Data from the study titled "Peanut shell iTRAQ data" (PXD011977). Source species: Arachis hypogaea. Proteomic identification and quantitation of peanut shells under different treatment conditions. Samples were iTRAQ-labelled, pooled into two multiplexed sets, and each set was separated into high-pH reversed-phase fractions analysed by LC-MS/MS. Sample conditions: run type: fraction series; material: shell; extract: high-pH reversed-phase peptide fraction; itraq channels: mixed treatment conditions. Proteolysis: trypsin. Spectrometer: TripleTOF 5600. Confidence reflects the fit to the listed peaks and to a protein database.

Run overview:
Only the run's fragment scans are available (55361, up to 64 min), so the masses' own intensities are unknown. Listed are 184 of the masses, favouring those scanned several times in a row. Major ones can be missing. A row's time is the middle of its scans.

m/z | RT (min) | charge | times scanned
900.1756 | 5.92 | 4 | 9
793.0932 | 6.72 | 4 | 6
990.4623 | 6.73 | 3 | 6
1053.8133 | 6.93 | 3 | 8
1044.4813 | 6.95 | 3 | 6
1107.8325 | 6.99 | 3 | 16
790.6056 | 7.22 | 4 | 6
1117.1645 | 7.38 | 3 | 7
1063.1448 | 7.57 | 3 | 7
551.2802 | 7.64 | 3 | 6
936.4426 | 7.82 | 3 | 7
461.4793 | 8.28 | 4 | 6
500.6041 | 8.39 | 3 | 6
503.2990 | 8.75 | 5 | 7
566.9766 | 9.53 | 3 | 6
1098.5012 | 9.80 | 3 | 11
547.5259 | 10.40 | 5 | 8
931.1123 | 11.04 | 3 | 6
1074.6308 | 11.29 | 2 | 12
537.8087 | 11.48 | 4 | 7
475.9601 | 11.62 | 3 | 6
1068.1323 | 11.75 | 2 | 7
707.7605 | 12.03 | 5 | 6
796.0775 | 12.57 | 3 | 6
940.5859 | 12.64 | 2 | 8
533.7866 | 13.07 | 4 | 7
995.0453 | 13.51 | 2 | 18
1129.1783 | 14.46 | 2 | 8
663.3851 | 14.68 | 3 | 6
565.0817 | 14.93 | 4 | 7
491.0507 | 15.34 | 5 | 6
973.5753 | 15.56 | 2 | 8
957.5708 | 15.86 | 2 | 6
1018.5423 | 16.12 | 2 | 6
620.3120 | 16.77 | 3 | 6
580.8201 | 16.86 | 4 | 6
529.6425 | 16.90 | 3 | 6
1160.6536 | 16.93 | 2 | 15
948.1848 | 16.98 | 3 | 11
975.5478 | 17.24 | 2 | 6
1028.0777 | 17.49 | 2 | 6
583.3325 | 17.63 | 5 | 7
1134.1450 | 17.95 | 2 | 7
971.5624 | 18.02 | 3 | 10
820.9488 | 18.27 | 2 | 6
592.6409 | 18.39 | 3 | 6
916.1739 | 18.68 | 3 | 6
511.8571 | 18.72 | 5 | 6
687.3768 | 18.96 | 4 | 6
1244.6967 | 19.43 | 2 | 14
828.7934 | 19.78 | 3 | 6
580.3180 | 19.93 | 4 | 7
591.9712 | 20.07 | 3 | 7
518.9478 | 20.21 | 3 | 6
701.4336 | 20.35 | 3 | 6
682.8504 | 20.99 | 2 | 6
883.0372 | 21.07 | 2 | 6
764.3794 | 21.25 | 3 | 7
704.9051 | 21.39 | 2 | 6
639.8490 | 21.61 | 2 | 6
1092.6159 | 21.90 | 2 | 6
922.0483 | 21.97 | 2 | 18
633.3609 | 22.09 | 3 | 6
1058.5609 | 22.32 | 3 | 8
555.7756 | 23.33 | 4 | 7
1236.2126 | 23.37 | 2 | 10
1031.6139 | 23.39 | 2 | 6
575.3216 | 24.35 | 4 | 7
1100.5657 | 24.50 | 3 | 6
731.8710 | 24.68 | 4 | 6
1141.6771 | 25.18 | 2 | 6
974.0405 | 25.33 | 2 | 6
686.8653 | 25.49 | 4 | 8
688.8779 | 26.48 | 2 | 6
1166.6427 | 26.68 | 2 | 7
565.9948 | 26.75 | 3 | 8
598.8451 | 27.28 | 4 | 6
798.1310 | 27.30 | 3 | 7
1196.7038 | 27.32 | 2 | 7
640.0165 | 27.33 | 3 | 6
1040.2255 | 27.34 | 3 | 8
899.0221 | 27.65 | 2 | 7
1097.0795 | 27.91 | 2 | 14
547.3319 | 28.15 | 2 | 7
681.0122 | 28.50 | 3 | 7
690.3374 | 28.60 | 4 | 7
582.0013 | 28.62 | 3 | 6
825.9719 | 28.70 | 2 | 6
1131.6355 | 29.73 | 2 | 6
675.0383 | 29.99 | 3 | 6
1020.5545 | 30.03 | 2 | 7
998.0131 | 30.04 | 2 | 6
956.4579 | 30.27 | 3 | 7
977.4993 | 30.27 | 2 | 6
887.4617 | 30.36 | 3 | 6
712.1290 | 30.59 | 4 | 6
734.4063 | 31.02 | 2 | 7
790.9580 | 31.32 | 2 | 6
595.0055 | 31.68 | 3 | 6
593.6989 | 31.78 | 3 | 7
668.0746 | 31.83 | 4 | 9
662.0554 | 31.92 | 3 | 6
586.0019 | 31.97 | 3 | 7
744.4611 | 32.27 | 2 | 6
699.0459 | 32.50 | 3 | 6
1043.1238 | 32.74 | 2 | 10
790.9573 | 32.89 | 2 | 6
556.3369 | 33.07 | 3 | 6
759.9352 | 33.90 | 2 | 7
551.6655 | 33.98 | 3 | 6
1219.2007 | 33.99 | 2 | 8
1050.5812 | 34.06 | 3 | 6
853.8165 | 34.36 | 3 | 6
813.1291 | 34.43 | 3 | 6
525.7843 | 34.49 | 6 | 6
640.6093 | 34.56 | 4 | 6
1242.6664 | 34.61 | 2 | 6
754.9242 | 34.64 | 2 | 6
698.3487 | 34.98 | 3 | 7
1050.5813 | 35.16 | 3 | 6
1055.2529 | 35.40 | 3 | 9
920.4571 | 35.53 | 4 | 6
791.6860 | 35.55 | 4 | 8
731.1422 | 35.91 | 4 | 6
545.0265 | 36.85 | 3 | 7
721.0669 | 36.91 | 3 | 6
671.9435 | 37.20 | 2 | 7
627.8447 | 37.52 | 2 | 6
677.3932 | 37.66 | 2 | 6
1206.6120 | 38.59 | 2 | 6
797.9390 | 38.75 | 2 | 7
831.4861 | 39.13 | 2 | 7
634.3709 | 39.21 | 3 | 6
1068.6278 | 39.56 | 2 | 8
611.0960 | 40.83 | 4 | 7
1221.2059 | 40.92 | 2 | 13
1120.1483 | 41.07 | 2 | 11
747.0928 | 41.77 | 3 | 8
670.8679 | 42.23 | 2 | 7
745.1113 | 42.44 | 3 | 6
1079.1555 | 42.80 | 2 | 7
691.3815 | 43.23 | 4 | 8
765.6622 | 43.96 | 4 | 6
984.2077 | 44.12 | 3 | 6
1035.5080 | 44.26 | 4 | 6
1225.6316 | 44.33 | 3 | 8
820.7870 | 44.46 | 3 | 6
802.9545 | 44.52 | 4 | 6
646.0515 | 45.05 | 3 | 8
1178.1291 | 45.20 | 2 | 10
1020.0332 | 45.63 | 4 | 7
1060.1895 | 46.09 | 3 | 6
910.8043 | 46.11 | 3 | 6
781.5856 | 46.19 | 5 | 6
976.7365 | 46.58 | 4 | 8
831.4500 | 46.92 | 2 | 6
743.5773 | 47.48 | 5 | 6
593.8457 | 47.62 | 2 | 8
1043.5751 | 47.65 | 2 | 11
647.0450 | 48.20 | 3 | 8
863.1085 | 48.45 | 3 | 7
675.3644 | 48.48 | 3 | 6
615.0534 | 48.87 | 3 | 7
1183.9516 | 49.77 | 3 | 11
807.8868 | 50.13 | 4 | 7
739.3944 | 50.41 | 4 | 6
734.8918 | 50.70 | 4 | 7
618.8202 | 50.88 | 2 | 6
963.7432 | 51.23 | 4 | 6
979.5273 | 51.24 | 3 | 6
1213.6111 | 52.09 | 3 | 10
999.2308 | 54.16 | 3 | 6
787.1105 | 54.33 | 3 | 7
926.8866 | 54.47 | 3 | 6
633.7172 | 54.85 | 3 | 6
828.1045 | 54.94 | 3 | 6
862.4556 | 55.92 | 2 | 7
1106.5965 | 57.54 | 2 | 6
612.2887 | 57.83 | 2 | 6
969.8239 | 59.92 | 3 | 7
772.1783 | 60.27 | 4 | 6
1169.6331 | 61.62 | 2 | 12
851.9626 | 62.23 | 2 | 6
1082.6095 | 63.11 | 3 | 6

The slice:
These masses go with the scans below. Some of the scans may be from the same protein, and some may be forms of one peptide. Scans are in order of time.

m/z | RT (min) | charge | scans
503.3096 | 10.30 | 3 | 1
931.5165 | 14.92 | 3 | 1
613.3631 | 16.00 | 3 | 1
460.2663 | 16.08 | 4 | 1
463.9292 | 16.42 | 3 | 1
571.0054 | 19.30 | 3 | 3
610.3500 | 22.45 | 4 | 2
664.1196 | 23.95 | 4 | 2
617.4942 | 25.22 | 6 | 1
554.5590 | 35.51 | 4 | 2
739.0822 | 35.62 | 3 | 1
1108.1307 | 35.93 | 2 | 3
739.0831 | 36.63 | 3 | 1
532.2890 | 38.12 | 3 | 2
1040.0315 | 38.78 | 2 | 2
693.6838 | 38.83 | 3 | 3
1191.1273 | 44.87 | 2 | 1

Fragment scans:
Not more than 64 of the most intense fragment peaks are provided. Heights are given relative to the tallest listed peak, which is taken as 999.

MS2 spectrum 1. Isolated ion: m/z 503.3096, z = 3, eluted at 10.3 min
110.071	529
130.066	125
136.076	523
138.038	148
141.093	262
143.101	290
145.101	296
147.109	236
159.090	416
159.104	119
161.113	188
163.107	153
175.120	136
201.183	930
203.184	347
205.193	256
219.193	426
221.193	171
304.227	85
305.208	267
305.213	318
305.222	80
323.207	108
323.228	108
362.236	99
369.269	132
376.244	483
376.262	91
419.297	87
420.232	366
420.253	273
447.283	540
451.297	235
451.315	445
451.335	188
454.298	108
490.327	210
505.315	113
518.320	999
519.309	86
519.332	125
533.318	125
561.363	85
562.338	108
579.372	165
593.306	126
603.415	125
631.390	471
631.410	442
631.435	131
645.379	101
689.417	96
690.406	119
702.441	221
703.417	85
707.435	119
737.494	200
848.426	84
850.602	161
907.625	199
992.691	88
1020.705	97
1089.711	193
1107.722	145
Candidate: (itraq8)-AAALAVQQK(itraq8) - very high
Source protein: 3,4-dihydroxy-2-butanone kinase (Ahy_B05g075600, A0A444Z1I5)
Fragment annotation: y1 451.315, y2 579.372, y3 707.435, b1 376.244, b2 447.283, b3 518.320, b4 631.410, b5 702.441, y2-H2O 561.363, y3-H2O 689.417, y3-NH3 690.406, a3 490.327, tag ion 305.213

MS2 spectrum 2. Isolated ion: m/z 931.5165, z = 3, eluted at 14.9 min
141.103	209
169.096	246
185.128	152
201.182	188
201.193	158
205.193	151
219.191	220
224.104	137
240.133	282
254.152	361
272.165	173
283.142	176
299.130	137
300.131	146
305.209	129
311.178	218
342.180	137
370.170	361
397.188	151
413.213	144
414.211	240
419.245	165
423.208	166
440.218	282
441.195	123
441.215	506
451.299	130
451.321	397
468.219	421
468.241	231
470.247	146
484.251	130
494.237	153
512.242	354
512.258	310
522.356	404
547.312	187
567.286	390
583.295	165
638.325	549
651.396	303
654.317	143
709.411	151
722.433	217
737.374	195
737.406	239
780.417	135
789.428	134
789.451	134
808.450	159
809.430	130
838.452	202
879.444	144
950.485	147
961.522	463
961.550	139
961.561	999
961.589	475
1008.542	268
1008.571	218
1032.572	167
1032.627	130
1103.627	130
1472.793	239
Candidate: LASVPAGGGGAVAVAAAPSGGAAAPAAAEAK(itraq8) - high
Source protein: 60S acidic ribosomal protein (Ahy_B05g078484, A0A444Z788)
Fragment annotation: y1 451.321, y2 522.356, y3 651.396, y4 722.433, y7 961.561, y9 1103.627, y14 1472.793, b2 185.128, b3 272.165, b11 838.452, b13 1008.542, b3-H2O 254.152, int. AAP 240.133, int. PAGG 283.142, int. PSGGA 370.170

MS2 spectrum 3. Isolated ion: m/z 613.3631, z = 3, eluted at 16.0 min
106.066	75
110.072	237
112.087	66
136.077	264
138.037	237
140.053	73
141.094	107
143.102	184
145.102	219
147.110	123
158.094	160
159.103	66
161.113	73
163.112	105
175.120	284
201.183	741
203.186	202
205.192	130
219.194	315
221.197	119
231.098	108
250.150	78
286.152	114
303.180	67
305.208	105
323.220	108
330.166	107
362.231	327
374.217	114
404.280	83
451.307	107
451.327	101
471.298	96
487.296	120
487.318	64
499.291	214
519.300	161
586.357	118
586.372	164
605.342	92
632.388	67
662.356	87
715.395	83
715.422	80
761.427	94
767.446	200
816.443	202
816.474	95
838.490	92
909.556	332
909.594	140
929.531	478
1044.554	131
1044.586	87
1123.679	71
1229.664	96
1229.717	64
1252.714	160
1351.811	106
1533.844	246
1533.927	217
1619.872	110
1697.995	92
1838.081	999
Candidate: (itraq8)-GK(itraq8)DITEVIAAGR - very high
Source protein: 60S acidic ribosomal protein (Ahy_B05g078484, A0A444Z788)
Fragment annotation: y1 175.120, y3 303.180, y4 374.217, y5 487.296, y6 586.372, y7 715.422, y8 816.443, y9 929.531, y10 1044.554, b1 362.231, b3 909.556, b5 1123.679, b6 1252.714, b7 1351.811, y1-NH3 158.094, y3-NH3 286.152, precursor 1838.081, int. DIT 330.166, imm. R-NH3 112.087

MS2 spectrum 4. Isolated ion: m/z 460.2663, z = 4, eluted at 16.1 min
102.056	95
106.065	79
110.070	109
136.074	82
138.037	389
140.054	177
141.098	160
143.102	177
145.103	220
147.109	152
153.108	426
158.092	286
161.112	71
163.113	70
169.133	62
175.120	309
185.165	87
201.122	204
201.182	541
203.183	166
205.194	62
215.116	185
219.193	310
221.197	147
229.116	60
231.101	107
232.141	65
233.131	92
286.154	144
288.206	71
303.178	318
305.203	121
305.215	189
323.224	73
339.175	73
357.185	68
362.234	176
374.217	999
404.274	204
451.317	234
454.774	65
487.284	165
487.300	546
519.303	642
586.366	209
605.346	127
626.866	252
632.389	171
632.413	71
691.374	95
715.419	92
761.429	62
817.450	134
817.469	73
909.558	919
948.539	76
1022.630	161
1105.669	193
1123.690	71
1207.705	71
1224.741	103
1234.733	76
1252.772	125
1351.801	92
Same neutral mass as scan 3, in a different charge state and at about the same time. Recurring here: that scan's b5, b7, y1, y3, y4, y5, y6 and y7.
Candidate: (itraq8)-GK(itraq8)DITEVIAAGR - high
Source protein: 60S acidic ribosomal protein (Ahy_B05g078484, A0A444Z788)
Fragment annotation: y1 175.120, y2 232.141, y3 303.178, y4 374.217, y5 487.300, y6 586.366, y7 715.419, b1 362.234, b3 909.558, b4 1022.630, b5 1123.690, b6(2+) 626.866, b7 1351.801, y1-NH3 158.092, y2-NH3 215.116, y3-NH3 286.154, y4-NH3 357.185, b5-H2O 1105.669, b6-H2O 1234.733, imm. E 102.056, tag ion 305.215

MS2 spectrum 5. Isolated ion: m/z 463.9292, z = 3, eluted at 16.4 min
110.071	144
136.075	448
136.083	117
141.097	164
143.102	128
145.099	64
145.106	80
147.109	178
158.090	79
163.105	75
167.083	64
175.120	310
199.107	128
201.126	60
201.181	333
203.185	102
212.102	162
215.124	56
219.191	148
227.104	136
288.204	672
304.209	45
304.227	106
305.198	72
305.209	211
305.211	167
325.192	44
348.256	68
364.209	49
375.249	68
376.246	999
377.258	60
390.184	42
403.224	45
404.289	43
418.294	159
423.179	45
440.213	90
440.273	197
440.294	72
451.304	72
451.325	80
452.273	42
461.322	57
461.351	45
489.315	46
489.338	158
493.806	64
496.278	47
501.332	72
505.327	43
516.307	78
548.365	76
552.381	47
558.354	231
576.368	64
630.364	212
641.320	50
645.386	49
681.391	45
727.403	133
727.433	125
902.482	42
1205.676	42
Candidate: (itraq8)-ALSSPNLDIR - very high
Source protein: Coatomer subunit beta (Ahy_B09g094594, A0A444XBN7)
Fragment annotation: y1 175.120, y2 288.204, y3 403.224, y4 516.307, y5 630.364, y6 727.403, y6(2+) 364.209, b1 376.246, b2 489.338, b3 576.368, y1-NH3 158.090, b3-H2O 558.354, b4-H2O 645.386, a1 348.256, a3 548.365, int. PNLD 440.213, tag ion 305.211

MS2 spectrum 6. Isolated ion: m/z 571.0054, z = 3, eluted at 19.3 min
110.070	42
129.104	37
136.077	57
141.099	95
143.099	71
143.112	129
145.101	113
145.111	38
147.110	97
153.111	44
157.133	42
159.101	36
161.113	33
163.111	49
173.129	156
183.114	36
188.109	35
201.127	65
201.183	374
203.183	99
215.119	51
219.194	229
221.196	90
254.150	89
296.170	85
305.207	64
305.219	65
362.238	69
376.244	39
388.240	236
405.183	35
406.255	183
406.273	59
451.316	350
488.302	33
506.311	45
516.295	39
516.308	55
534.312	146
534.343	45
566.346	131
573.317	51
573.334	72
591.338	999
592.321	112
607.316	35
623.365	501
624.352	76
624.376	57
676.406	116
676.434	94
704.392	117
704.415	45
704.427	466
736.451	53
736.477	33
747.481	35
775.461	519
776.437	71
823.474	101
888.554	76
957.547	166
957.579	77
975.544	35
Candidate: (itraq8)-TQGIALSLGDK(itraq8) - very high
Source protein: Coatomer subunit beta (Ahy_B09g094594, A0A444XBN7)
Fragment annotation: y1 451.316, y2 566.346, y3 623.365, y4 736.451, y5 823.474, b1 406.255, b2 534.312, b3 591.338, b4 704.427, b5 775.461, b6 888.554, b2-H2O 516.308, b3-H2O 573.334, b7-H2O 957.579

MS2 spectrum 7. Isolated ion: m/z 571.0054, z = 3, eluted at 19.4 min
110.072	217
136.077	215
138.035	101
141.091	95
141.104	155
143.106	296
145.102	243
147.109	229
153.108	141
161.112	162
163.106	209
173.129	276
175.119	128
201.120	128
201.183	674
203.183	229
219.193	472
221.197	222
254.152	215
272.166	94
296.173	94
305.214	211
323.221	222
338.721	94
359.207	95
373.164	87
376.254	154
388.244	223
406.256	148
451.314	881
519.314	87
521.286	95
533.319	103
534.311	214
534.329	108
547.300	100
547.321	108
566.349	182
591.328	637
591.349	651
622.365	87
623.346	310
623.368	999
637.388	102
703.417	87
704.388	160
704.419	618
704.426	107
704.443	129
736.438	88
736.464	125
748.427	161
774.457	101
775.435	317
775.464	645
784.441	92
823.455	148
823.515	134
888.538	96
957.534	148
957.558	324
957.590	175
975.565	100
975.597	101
Same precursor as scan 6 and at about the same time. Shared peaks include scan 6's b3, b4, b5, b6, y1, y2, y3 and y4.
Candidate: (itraq8)-TQGIALSLGDK(itraq8) - very high
Source protein: Coatomer subunit beta (Ahy_B09g094594, A0A444XBN7)
Fragment annotation: y1 451.314, y2 566.349, y3 623.368, y4 736.438, b1 406.256, b2 534.311, b3 591.349, b4 704.426, b5 775.464, b6 888.538, b7 975.565, b7-H2O 957.558

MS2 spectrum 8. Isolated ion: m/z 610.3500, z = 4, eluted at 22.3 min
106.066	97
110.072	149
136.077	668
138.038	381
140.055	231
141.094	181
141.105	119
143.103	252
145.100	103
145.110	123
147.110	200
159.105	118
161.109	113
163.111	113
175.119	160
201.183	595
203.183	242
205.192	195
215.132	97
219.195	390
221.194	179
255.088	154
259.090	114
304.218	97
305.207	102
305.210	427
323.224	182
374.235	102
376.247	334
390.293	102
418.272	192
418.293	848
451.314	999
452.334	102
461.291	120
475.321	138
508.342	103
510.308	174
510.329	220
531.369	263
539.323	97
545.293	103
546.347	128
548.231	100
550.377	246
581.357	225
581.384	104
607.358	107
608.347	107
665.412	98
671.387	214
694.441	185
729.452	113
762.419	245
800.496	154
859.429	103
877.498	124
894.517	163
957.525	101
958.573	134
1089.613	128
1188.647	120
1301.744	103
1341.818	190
Candidate: (itraq8)-IQSEFK(itraq8)PTSFDVK(itraq8) - very high
Source protein: Calcyclin-binding protein (Ahy_B04g070777, A0A444ZJ15)
Fragment annotation: y1 451.314, y2 550.377, y3 665.412, b1 418.293, b2 546.347, b4 762.419, b6 1341.818, b6(2+) 671.387, y10-H2O(2+) 894.517, a1 390.293, int. PTSFD 548.231, tag ion 305.210

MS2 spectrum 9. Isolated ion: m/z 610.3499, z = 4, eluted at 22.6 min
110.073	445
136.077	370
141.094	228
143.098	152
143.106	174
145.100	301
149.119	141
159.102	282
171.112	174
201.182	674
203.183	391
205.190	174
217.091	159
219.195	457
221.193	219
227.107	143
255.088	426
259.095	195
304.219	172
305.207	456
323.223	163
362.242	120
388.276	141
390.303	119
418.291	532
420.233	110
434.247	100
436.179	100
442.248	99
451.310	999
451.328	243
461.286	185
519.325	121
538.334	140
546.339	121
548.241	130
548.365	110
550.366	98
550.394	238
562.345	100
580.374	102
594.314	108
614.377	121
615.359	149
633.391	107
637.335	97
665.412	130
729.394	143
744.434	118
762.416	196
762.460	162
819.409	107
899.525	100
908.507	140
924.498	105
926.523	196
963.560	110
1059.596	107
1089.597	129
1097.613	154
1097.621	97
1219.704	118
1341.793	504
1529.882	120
The same precursor as scan 8 and at about the same time. Shared peaks include scan 8's b1, b4, b6, y1 and y3.
Candidate: (itraq8)-IQSEFK(itraq8)PTSFDVK(itraq8) - very high
Source protein: Calcyclin-binding protein (Ahy_B04g070777, A0A444ZJ15)
Fragment annotation: y1 451.310, y2 550.394, y3 665.412, y5 899.525, y7 1097.613, b1 418.291, b3 633.391, b4 762.416, b6 1341.793, a1 390.303, precursor(2+) 1219.704

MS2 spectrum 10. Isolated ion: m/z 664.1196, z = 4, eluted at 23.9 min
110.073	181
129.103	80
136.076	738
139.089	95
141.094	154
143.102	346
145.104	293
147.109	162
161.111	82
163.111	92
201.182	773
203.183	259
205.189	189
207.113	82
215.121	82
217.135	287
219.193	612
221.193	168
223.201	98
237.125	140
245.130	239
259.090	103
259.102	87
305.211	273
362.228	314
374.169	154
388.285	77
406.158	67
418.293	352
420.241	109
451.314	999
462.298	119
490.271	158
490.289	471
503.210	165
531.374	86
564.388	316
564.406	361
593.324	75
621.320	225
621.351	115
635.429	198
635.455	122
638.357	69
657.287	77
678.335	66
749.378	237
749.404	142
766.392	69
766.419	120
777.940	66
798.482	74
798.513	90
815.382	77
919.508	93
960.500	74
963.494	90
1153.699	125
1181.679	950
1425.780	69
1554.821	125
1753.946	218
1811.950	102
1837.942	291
Candidate: (itraq8)-GQMQK(itraq8)PFEEATYALK(itraq8) - very high
Source protein: Peptidyl-prolyl cis-trans isomerase (Ahy_B05g079179, A0A444Z949)
Fragment annotation: y1 451.314, y2 564.406, y3 635.429, y4 798.513, b1 362.228, b2 490.289, b3 621.320, b4 749.404, b5 1181.679, b7 1425.780, b8 1554.821, b8(2+) 777.940, b11-H2O 1837.942, b11-H2O(2+) 919.508, a2 462.298, a3 593.324, int. PFE 374.169, int. FEE 406.158, int. PFEE 503.210, imm. Y 136.076, tag ion 305.211

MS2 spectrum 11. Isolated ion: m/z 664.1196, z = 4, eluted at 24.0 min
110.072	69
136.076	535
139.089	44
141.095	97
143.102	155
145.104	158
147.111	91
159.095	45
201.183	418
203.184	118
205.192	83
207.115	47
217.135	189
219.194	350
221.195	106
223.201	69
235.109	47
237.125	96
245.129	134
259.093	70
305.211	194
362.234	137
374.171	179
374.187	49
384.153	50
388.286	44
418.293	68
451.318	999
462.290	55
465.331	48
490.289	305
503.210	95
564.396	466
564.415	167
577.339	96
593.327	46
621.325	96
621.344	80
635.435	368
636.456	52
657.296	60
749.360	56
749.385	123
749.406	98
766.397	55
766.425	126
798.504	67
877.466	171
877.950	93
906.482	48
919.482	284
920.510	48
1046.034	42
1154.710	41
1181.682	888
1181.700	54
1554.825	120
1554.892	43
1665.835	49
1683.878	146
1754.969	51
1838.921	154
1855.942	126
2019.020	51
Same precursor as scan 10 and at about the same time. Shared peaks include that scan's b2, b3, b5, b8, y1, y2, y3 and y4.
Candidate: (itraq8)-GQMQK(itraq8)PFEEATYALK(itraq8) - very high
Source protein: Peptidyl-prolyl cis-trans isomerase (Ahy_B05g079179, A0A444Z949)
Fragment annotation: y1 451.318, y2 564.396, y3 635.435, y4 798.504, b1 362.234, b2 490.289, b3 621.325, b4 749.385, b5 1181.700, b8 1554.825, b9 1683.878, b10 1754.969, b10(2+) 877.950, b11 1855.942, b12 2019.020, b11-NH3 1838.921, b11-H2O(2+) 919.482, a2 462.290, a3 593.327, int. PF 245.129, int. EE 259.093, int. PFE 374.171, int. PFEE 503.210, imm. Y 136.076, tag ion 305.211

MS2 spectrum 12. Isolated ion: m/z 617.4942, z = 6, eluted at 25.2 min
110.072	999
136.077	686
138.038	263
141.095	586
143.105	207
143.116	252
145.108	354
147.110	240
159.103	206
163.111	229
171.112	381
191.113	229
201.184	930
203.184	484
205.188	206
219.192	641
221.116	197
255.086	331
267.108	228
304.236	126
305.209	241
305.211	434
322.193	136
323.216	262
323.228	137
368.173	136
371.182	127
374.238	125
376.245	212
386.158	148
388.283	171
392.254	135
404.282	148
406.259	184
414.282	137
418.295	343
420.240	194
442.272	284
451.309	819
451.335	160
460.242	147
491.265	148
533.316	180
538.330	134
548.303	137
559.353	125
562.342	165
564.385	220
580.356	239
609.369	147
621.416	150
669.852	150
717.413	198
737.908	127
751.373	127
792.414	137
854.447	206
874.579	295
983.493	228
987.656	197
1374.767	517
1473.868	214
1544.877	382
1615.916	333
Candidate: (itraq8)-HK(itraq8)IEEEVAAVAAVGAGGYAFHEHHEK(itraq8) selected as M+1 - moderate
Source protein: Abscisic stress-ripening protein (Ahy_A05g021832, A0A445CYK7), if the peptide is right
Fragment annotation: y1 451.309, y2 580.356, y3 717.413, y8(2+) 669.852, y9(2+) 751.373, b1 442.272, b2 874.579, b3 987.656, b6 1374.767, b7 1473.868, b8 1544.877, b9 1615.916, y2-H2O 562.342, a1 414.282, imm. H 110.072, imm. Y 136.077, tag ion 305.211

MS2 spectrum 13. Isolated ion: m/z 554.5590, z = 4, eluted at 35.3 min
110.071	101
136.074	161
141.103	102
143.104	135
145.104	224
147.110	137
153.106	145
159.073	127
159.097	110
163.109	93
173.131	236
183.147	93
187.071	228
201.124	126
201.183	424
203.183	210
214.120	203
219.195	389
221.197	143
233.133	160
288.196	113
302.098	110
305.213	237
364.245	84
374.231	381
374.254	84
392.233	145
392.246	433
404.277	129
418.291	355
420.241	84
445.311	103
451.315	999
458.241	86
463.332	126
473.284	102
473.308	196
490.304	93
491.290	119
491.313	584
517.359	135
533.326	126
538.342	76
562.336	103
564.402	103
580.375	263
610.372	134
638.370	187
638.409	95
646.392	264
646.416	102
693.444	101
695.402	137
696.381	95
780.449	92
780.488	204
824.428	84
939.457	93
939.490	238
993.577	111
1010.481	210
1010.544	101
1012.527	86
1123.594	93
Candidate: (itraq8)-SVFGEDALVNVSIEK(itraq8) - very high
Source protein: Coatomer subunit beta (Ahy_B09g094594, A0A444XBN7)
Fragment annotation: y1 451.315, y3 693.444, y4 780.488, y6 993.577, b1 392.246, b2 491.313, b3 638.370, b4 695.402, b6 939.457, b8 1123.594, b2-H2O 473.308, a1 364.245, int. GED 302.098, tag ion 305.213

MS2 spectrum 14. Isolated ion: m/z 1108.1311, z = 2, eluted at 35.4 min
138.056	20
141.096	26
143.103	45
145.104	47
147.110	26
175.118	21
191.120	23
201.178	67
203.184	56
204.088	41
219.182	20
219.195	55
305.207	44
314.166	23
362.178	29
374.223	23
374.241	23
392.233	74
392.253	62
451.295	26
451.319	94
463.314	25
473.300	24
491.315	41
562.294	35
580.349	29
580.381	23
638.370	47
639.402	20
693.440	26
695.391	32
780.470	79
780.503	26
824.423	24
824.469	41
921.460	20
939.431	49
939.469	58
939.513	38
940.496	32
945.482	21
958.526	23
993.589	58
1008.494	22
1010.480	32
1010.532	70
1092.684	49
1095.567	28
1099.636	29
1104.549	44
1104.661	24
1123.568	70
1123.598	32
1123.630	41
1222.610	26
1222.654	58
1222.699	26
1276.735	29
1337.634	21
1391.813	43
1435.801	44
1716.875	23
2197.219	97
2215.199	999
The same neutral mass as scan 13, in a different charge state and at about the same time. Recurring here: scan 13's b3, b4, b6, b8, y1, y3, y4 and y6.
Candidate: (itraq8)-SVFGEDALVNVSIEK(itraq8) - very high
Source protein: Coatomer subunit beta (Ahy_B09g094594, A0A444XBN7)
Fragment annotation: y1 451.319, y3 693.440, y4 780.470, y6 993.589, y10 1391.813, b1 392.253, b2 491.315, b3 638.370, b4 695.391, b6 939.469, b8 1123.598, b9 1222.654, b11 1435.801, b2-H2O 473.300, b6-H2O 921.460, a2 463.314

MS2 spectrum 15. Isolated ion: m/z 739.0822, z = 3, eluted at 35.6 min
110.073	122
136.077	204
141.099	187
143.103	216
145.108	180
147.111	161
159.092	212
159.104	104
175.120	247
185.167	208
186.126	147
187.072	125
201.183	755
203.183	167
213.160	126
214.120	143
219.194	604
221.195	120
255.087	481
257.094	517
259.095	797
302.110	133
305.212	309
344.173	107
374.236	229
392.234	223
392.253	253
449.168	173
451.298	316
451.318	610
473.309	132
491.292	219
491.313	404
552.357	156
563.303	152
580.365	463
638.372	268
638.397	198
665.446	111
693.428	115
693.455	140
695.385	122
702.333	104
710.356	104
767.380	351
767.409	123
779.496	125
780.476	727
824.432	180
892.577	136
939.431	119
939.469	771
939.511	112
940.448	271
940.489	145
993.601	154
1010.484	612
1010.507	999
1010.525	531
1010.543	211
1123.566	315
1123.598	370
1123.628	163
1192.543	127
The same neutral mass as scan 13, in a different charge state and at about the same time. The peaks in common include that scan's b2, b3, b6, b8, y1, y3 and y4.
Candidate: (itraq8)-SVFGEDALVNVSIEK(itraq8) - very high
Source protein: Coatomer subunit beta (Ahy_B09g094594, A0A444XBN7)
Fragment annotation: y1 451.318, y2 580.365, y3 693.455, y4 780.476, y6 993.601, b2 491.313, b3 638.372, b5 824.432, b6 939.469, b7 1010.507, b8 1123.598, b2-H2O 473.309, int. FGED 449.168, tag ion 305.212

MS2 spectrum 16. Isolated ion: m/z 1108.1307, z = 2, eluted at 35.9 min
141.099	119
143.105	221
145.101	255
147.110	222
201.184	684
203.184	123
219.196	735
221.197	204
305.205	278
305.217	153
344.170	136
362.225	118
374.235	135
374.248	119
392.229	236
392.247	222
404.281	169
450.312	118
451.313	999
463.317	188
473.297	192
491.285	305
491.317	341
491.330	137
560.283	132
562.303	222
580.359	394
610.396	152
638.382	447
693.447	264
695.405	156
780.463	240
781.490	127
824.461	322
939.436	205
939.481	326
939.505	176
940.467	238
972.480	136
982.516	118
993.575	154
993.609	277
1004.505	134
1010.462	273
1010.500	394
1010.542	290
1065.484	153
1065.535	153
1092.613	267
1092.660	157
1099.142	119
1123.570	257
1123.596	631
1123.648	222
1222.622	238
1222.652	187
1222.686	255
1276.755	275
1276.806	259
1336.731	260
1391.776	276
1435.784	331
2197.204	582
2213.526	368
Same precursor as scan 14. Shared peaks include that scan's b6, b8, b9, b11, y1, y3, y4 and y6.
Candidate: (itraq8)-SVFGEDALVNVSIEK(itraq8) - very high
Source protein: Coatomer subunit beta (Ahy_B09g094594, A0A444XBN7)
Fragment annotation: y1 451.313, y2 580.359, y3 693.447, y4 780.463, y6 993.575, y7 1092.660, y9 1276.755, b1 392.247, b2 491.317, b3 638.382, b4 695.405, b5 824.461, b6 939.481, b7 1010.500, b8 1123.596, b9 1222.652, b10 1336.731, b11 1435.784, b2-H2O 473.297, a2 463.317, a3 610.396, a7 982.516

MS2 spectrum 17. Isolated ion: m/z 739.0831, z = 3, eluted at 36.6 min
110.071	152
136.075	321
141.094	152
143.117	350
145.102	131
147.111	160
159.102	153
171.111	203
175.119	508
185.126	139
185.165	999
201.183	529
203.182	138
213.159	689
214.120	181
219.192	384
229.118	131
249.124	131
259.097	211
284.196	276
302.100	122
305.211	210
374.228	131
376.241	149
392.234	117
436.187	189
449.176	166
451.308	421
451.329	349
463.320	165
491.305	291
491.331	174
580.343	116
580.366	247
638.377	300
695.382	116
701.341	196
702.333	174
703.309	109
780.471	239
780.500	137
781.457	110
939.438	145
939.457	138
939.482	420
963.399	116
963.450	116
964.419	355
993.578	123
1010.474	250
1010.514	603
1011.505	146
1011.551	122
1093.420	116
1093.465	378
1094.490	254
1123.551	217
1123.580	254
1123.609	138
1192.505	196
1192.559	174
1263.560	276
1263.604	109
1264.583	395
The same precursor as scan 15. The peaks in common include scan 15's b2, b3, b6, b7, b8, y1, y2 and y4.
Candidate: (itraq8)-SVFGEDALVNVSIEK(itraq8) - very high
Source protein: Coatomer subunit beta (Ahy_B09g094594, A0A444XBN7)
Fragment annotation: y1 451.308, y2 580.366, y4 780.471, y6 993.578, b1 392.234, b2 491.305, b3 638.377, b6 939.482, b7 1010.514, b8 1123.580, a2 463.320, tag ion 305.211

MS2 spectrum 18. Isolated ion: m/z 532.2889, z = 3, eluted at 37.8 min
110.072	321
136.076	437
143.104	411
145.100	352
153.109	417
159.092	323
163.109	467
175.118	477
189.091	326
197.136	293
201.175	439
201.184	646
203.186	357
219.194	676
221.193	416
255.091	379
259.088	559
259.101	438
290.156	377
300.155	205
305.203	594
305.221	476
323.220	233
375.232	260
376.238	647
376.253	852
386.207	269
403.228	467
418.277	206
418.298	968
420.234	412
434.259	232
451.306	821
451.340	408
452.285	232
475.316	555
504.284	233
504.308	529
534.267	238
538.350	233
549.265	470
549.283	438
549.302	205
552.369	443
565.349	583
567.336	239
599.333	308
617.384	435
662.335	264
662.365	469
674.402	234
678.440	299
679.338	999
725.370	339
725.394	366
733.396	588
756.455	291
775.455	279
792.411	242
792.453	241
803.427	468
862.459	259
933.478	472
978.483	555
Candidate: (itraq8)-DEIAEAISVMGR - high
Source protein: Calcium-transporting ATPase (Ahy_B03g065774, A0A445A2B3)
Fragment annotation: y1 175.118, b1 420.234, b2 549.283, b3 662.365, b4 733.396, b5 862.459, b6 933.478

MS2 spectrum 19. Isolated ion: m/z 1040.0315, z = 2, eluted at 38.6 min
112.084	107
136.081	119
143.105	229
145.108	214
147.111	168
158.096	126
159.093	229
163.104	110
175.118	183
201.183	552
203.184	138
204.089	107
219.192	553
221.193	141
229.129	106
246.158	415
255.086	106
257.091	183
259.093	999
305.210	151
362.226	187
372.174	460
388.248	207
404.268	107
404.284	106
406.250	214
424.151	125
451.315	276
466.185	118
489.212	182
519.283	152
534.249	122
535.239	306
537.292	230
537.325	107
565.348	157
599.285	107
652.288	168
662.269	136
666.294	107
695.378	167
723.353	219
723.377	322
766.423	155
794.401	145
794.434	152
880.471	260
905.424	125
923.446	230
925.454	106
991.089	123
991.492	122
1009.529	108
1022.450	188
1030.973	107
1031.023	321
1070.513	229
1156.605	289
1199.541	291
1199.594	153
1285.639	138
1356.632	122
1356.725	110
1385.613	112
Candidate: (itraq8)-TMWAEFEWENK(itraq8) - very high
Source protein: Coatomer subunit beta (Ahy_B09g094594, A0A444XBN7)
Fragment annotation: y1 451.315, y2 565.348, y4 880.471, y5 1009.529, y6 1156.605, y7 1285.639, b2 537.292, b3 723.377, b4 794.401, b5 923.446, b6 1070.513, b7 1199.594, y5-H2O 991.492, b2-H2O 519.283, a3 695.378, a4 766.423, precursor-H2O(2+) 1031.023, imm. W 159.093, tag ion 305.210

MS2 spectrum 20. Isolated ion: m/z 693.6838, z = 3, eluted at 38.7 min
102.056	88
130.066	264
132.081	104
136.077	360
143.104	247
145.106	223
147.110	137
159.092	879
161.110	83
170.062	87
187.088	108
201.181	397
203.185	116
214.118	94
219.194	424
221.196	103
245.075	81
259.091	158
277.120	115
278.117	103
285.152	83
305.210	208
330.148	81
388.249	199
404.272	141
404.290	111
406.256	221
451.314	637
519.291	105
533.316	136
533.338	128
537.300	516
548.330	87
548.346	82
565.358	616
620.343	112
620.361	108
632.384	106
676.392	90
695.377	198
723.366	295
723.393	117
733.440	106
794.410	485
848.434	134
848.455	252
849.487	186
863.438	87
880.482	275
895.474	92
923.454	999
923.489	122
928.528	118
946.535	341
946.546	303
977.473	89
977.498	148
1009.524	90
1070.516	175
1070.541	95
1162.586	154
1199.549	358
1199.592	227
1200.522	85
The same neutral mass as scan 19, at another charge and at about the same time. Shared peaks include that scan's b4, b5, b6, b7, y1, y2, y4 and y5.
Candidate: (itraq8)-TMWAEFEWENK(itraq8) - very high
Source protein: Coatomer subunit beta (Ahy_B09g094594, A0A444XBN7)
Fragment annotation: y1 451.314, y2 565.358, y4 880.482, y5 1009.524, b1 406.256, b2 537.300, b3 723.393, b4 794.410, b5 923.454, b6 1070.516, b7 1199.592, y2-NH3 548.330, y3-H2O 676.392, y4-NH3 863.438, b2-H2O 519.291, a3 695.377, imm. E 102.056, imm. W 159.092, tag ion 305.210

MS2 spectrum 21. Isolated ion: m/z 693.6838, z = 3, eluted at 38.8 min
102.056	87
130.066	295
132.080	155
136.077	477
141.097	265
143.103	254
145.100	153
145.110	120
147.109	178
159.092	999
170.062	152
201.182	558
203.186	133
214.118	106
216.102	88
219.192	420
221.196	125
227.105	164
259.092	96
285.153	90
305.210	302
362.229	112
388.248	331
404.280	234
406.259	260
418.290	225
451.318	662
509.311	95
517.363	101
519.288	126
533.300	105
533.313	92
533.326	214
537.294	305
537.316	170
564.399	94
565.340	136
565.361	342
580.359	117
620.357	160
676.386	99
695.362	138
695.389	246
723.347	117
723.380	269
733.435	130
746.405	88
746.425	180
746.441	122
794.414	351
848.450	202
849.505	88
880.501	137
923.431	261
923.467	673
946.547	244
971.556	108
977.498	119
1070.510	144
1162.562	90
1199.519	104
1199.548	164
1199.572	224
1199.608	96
The same precursor as scan 20 and at about the same time. The peaks in common include scan 20's b1, b2, b3, b4, b5, b7, y1 and y2.
Candidate: (itraq8)-TMWAEFEWENK(itraq8) - very high
Source protein: Coatomer subunit beta (Ahy_B09g094594, A0A444XBN7)
Fragment annotation: y1 451.318, y2 565.361, b1 406.259, b2 537.294, b3 723.380, b4 794.414, b5 923.467, b7 1199.572, y3-H2O 676.386, b2-H2O 519.288, a2 509.311, a3 695.389, imm. E 102.056, imm. W 159.092, tag ion 305.210

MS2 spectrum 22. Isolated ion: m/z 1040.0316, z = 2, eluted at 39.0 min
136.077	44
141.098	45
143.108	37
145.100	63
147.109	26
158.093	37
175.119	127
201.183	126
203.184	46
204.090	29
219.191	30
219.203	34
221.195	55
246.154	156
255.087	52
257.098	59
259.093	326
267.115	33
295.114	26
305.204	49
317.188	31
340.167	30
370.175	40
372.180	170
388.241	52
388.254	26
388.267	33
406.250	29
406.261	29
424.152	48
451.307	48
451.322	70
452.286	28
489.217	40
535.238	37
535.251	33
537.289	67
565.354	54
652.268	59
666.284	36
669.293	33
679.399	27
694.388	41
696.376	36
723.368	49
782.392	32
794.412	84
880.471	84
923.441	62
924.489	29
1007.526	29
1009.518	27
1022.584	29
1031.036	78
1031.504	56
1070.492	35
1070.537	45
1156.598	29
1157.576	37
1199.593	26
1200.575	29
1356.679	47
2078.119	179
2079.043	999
The same precursor as scan 19 and at about the same time. Recurring here: scan 19's b4, b6, b7, y1, y2, y4, y5 and y6.
Candidate: (itraq8)-TMWAEFEWENK(itraq8) - very high
Source protein: Coatomer subunit beta (Ahy_B09g094594, A0A444XBN7)
Fragment annotation: y1 451.322, y2 565.354, y4 880.471, y5 1009.518, y6 1156.598, y8 1356.679, b1 406.261, b3 723.368, b4 794.412, b6 1070.537, b7 1199.593, precursor-H2O(2+) 1031.036, precursor-NH3(2+) 1031.504, precursor 2079.043

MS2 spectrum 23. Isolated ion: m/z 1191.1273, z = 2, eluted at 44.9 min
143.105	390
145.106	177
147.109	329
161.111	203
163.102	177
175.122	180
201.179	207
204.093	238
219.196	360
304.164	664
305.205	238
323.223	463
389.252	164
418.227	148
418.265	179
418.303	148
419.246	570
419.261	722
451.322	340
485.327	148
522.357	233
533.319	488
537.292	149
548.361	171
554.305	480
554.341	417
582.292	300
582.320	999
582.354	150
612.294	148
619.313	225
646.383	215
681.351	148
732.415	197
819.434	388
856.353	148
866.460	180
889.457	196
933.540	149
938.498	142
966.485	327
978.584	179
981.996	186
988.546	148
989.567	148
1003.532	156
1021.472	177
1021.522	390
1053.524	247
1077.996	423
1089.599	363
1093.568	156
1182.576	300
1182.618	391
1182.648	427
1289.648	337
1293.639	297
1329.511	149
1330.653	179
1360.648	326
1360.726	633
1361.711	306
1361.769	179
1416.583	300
Candidate: (itraq8)-NYPLNDAAETVNEIGSTIR - very high
Source protein: 3,4-dihydroxy-2-butanone kinase (Ahy_B05g075600, A0A444Z1I5)
Fragment annotation: y1 175.122, y3 389.252, y6 646.383, y8 889.457, y9 988.546, y10 1089.599, y12 1289.648, y13 1360.726, y18(2+) 981.996, b1 419.261, b2 582.320, b6 1021.522, b6-H2O 1003.532, precursor-NH3(2+) 1182.618, int. PLNDAA 582.292

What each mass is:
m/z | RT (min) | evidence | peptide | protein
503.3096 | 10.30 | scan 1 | (itraq8)-AAALAVQQK(itraq8) | 3,4-dihydroxy-2-butanone kinase (A0A444Z1I5)
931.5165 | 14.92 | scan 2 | LASVPAGGGGAVAVAAAPSGGAAAPAAAEAK(itraq8) | 60S acidic ribosomal protein (A0A444Z788)
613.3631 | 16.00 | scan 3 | (itraq8)-GK(itraq8)DITEVIAAGR | 60S acidic ribosomal protein (A0A444Z788)
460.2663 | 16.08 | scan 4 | (itraq8)-GK(itraq8)DITEVIAAGR | 60S acidic ribosomal protein (A0A444Z788)
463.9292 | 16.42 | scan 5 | (itraq8)-ALSSPNLDIR | Coatomer subunit beta (A0A444XBN7)
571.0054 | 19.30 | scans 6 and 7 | (itraq8)-TQGIALSLGDK(itraq8) | Coatomer subunit beta (A0A444XBN7)
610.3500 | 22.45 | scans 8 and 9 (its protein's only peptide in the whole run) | (itraq8)-IQSEFK(itraq8)PTSFDVK(itraq8) | Calcyclin-binding protein (A0A444ZJ15) (rests on one peptide)
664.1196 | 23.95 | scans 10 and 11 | (itraq8)-GQMQK(itraq8)PFEEATYALK(itraq8) | Peptidyl-prolyl cis-trans isomerase (A0A444Z949)
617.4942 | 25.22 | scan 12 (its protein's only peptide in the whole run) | (itraq8)-HK(itraq8)IEEEVAAVAAVGAGGYAFHEHHEK(itraq8) selected as M+1 (uncertain) | Abscisic stress-ripening protein (A0A445CYK7), if the peptide is right (rests on one peptide)
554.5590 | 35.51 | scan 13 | (itraq8)-SVFGEDALVNVSIEK(itraq8) | Coatomer subunit beta (A0A444XBN7)
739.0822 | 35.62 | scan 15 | (itraq8)-SVFGEDALVNVSIEK(itraq8) | Coatomer subunit beta (A0A444XBN7)
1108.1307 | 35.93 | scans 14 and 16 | (itraq8)-SVFGEDALVNVSIEK(itraq8) | Coatomer subunit beta (A0A444XBN7)
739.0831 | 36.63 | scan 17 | (itraq8)-SVFGEDALVNVSIEK(itraq8) | Coatomer subunit beta (A0A444XBN7)
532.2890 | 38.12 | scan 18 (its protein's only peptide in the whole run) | (itraq8)-DEIAEAISVMGR | Calcium-transporting ATPase (A0A445A2B3) (rests on one peptide)
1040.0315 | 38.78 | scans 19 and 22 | (itraq8)-TMWAEFEWENK(itraq8) | Coatomer subunit beta (A0A444XBN7)
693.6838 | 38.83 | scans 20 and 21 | (itraq8)-TMWAEFEWENK(itraq8) | Coatomer subunit beta (A0A444XBN7)
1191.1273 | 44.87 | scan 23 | (itraq8)-NYPLNDAAETVNEIGSTIR | 3,4-dihydroxy-2-butanone kinase (A0A444Z1I5)

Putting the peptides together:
- Scans 1 and 23: 2 peptides of 3,4-dihydroxy-2-butanone kinase (Ahy_B05g075600, A0A444Z1I5). These scans cover residues 430-448 and 581-589 of its 592 residues.
- Scans 2, 3 and 4: 2 peptides of 60S acidic ribosomal protein (Ahy_B05g078484, A0A444Z788). These scans cover residues 48-59 and 62-92 of its 113 residues.
- Scans 5, 6, 7, 13, 14, 15, 16, 17, 19, 20, 21 and 22: 4 peptides of Coatomer subunit beta (Ahy_B09g094594, A0A444XBN7). These scans cover residues 324-333, 845-855, 927-941 and 957-967 of its 976 residues.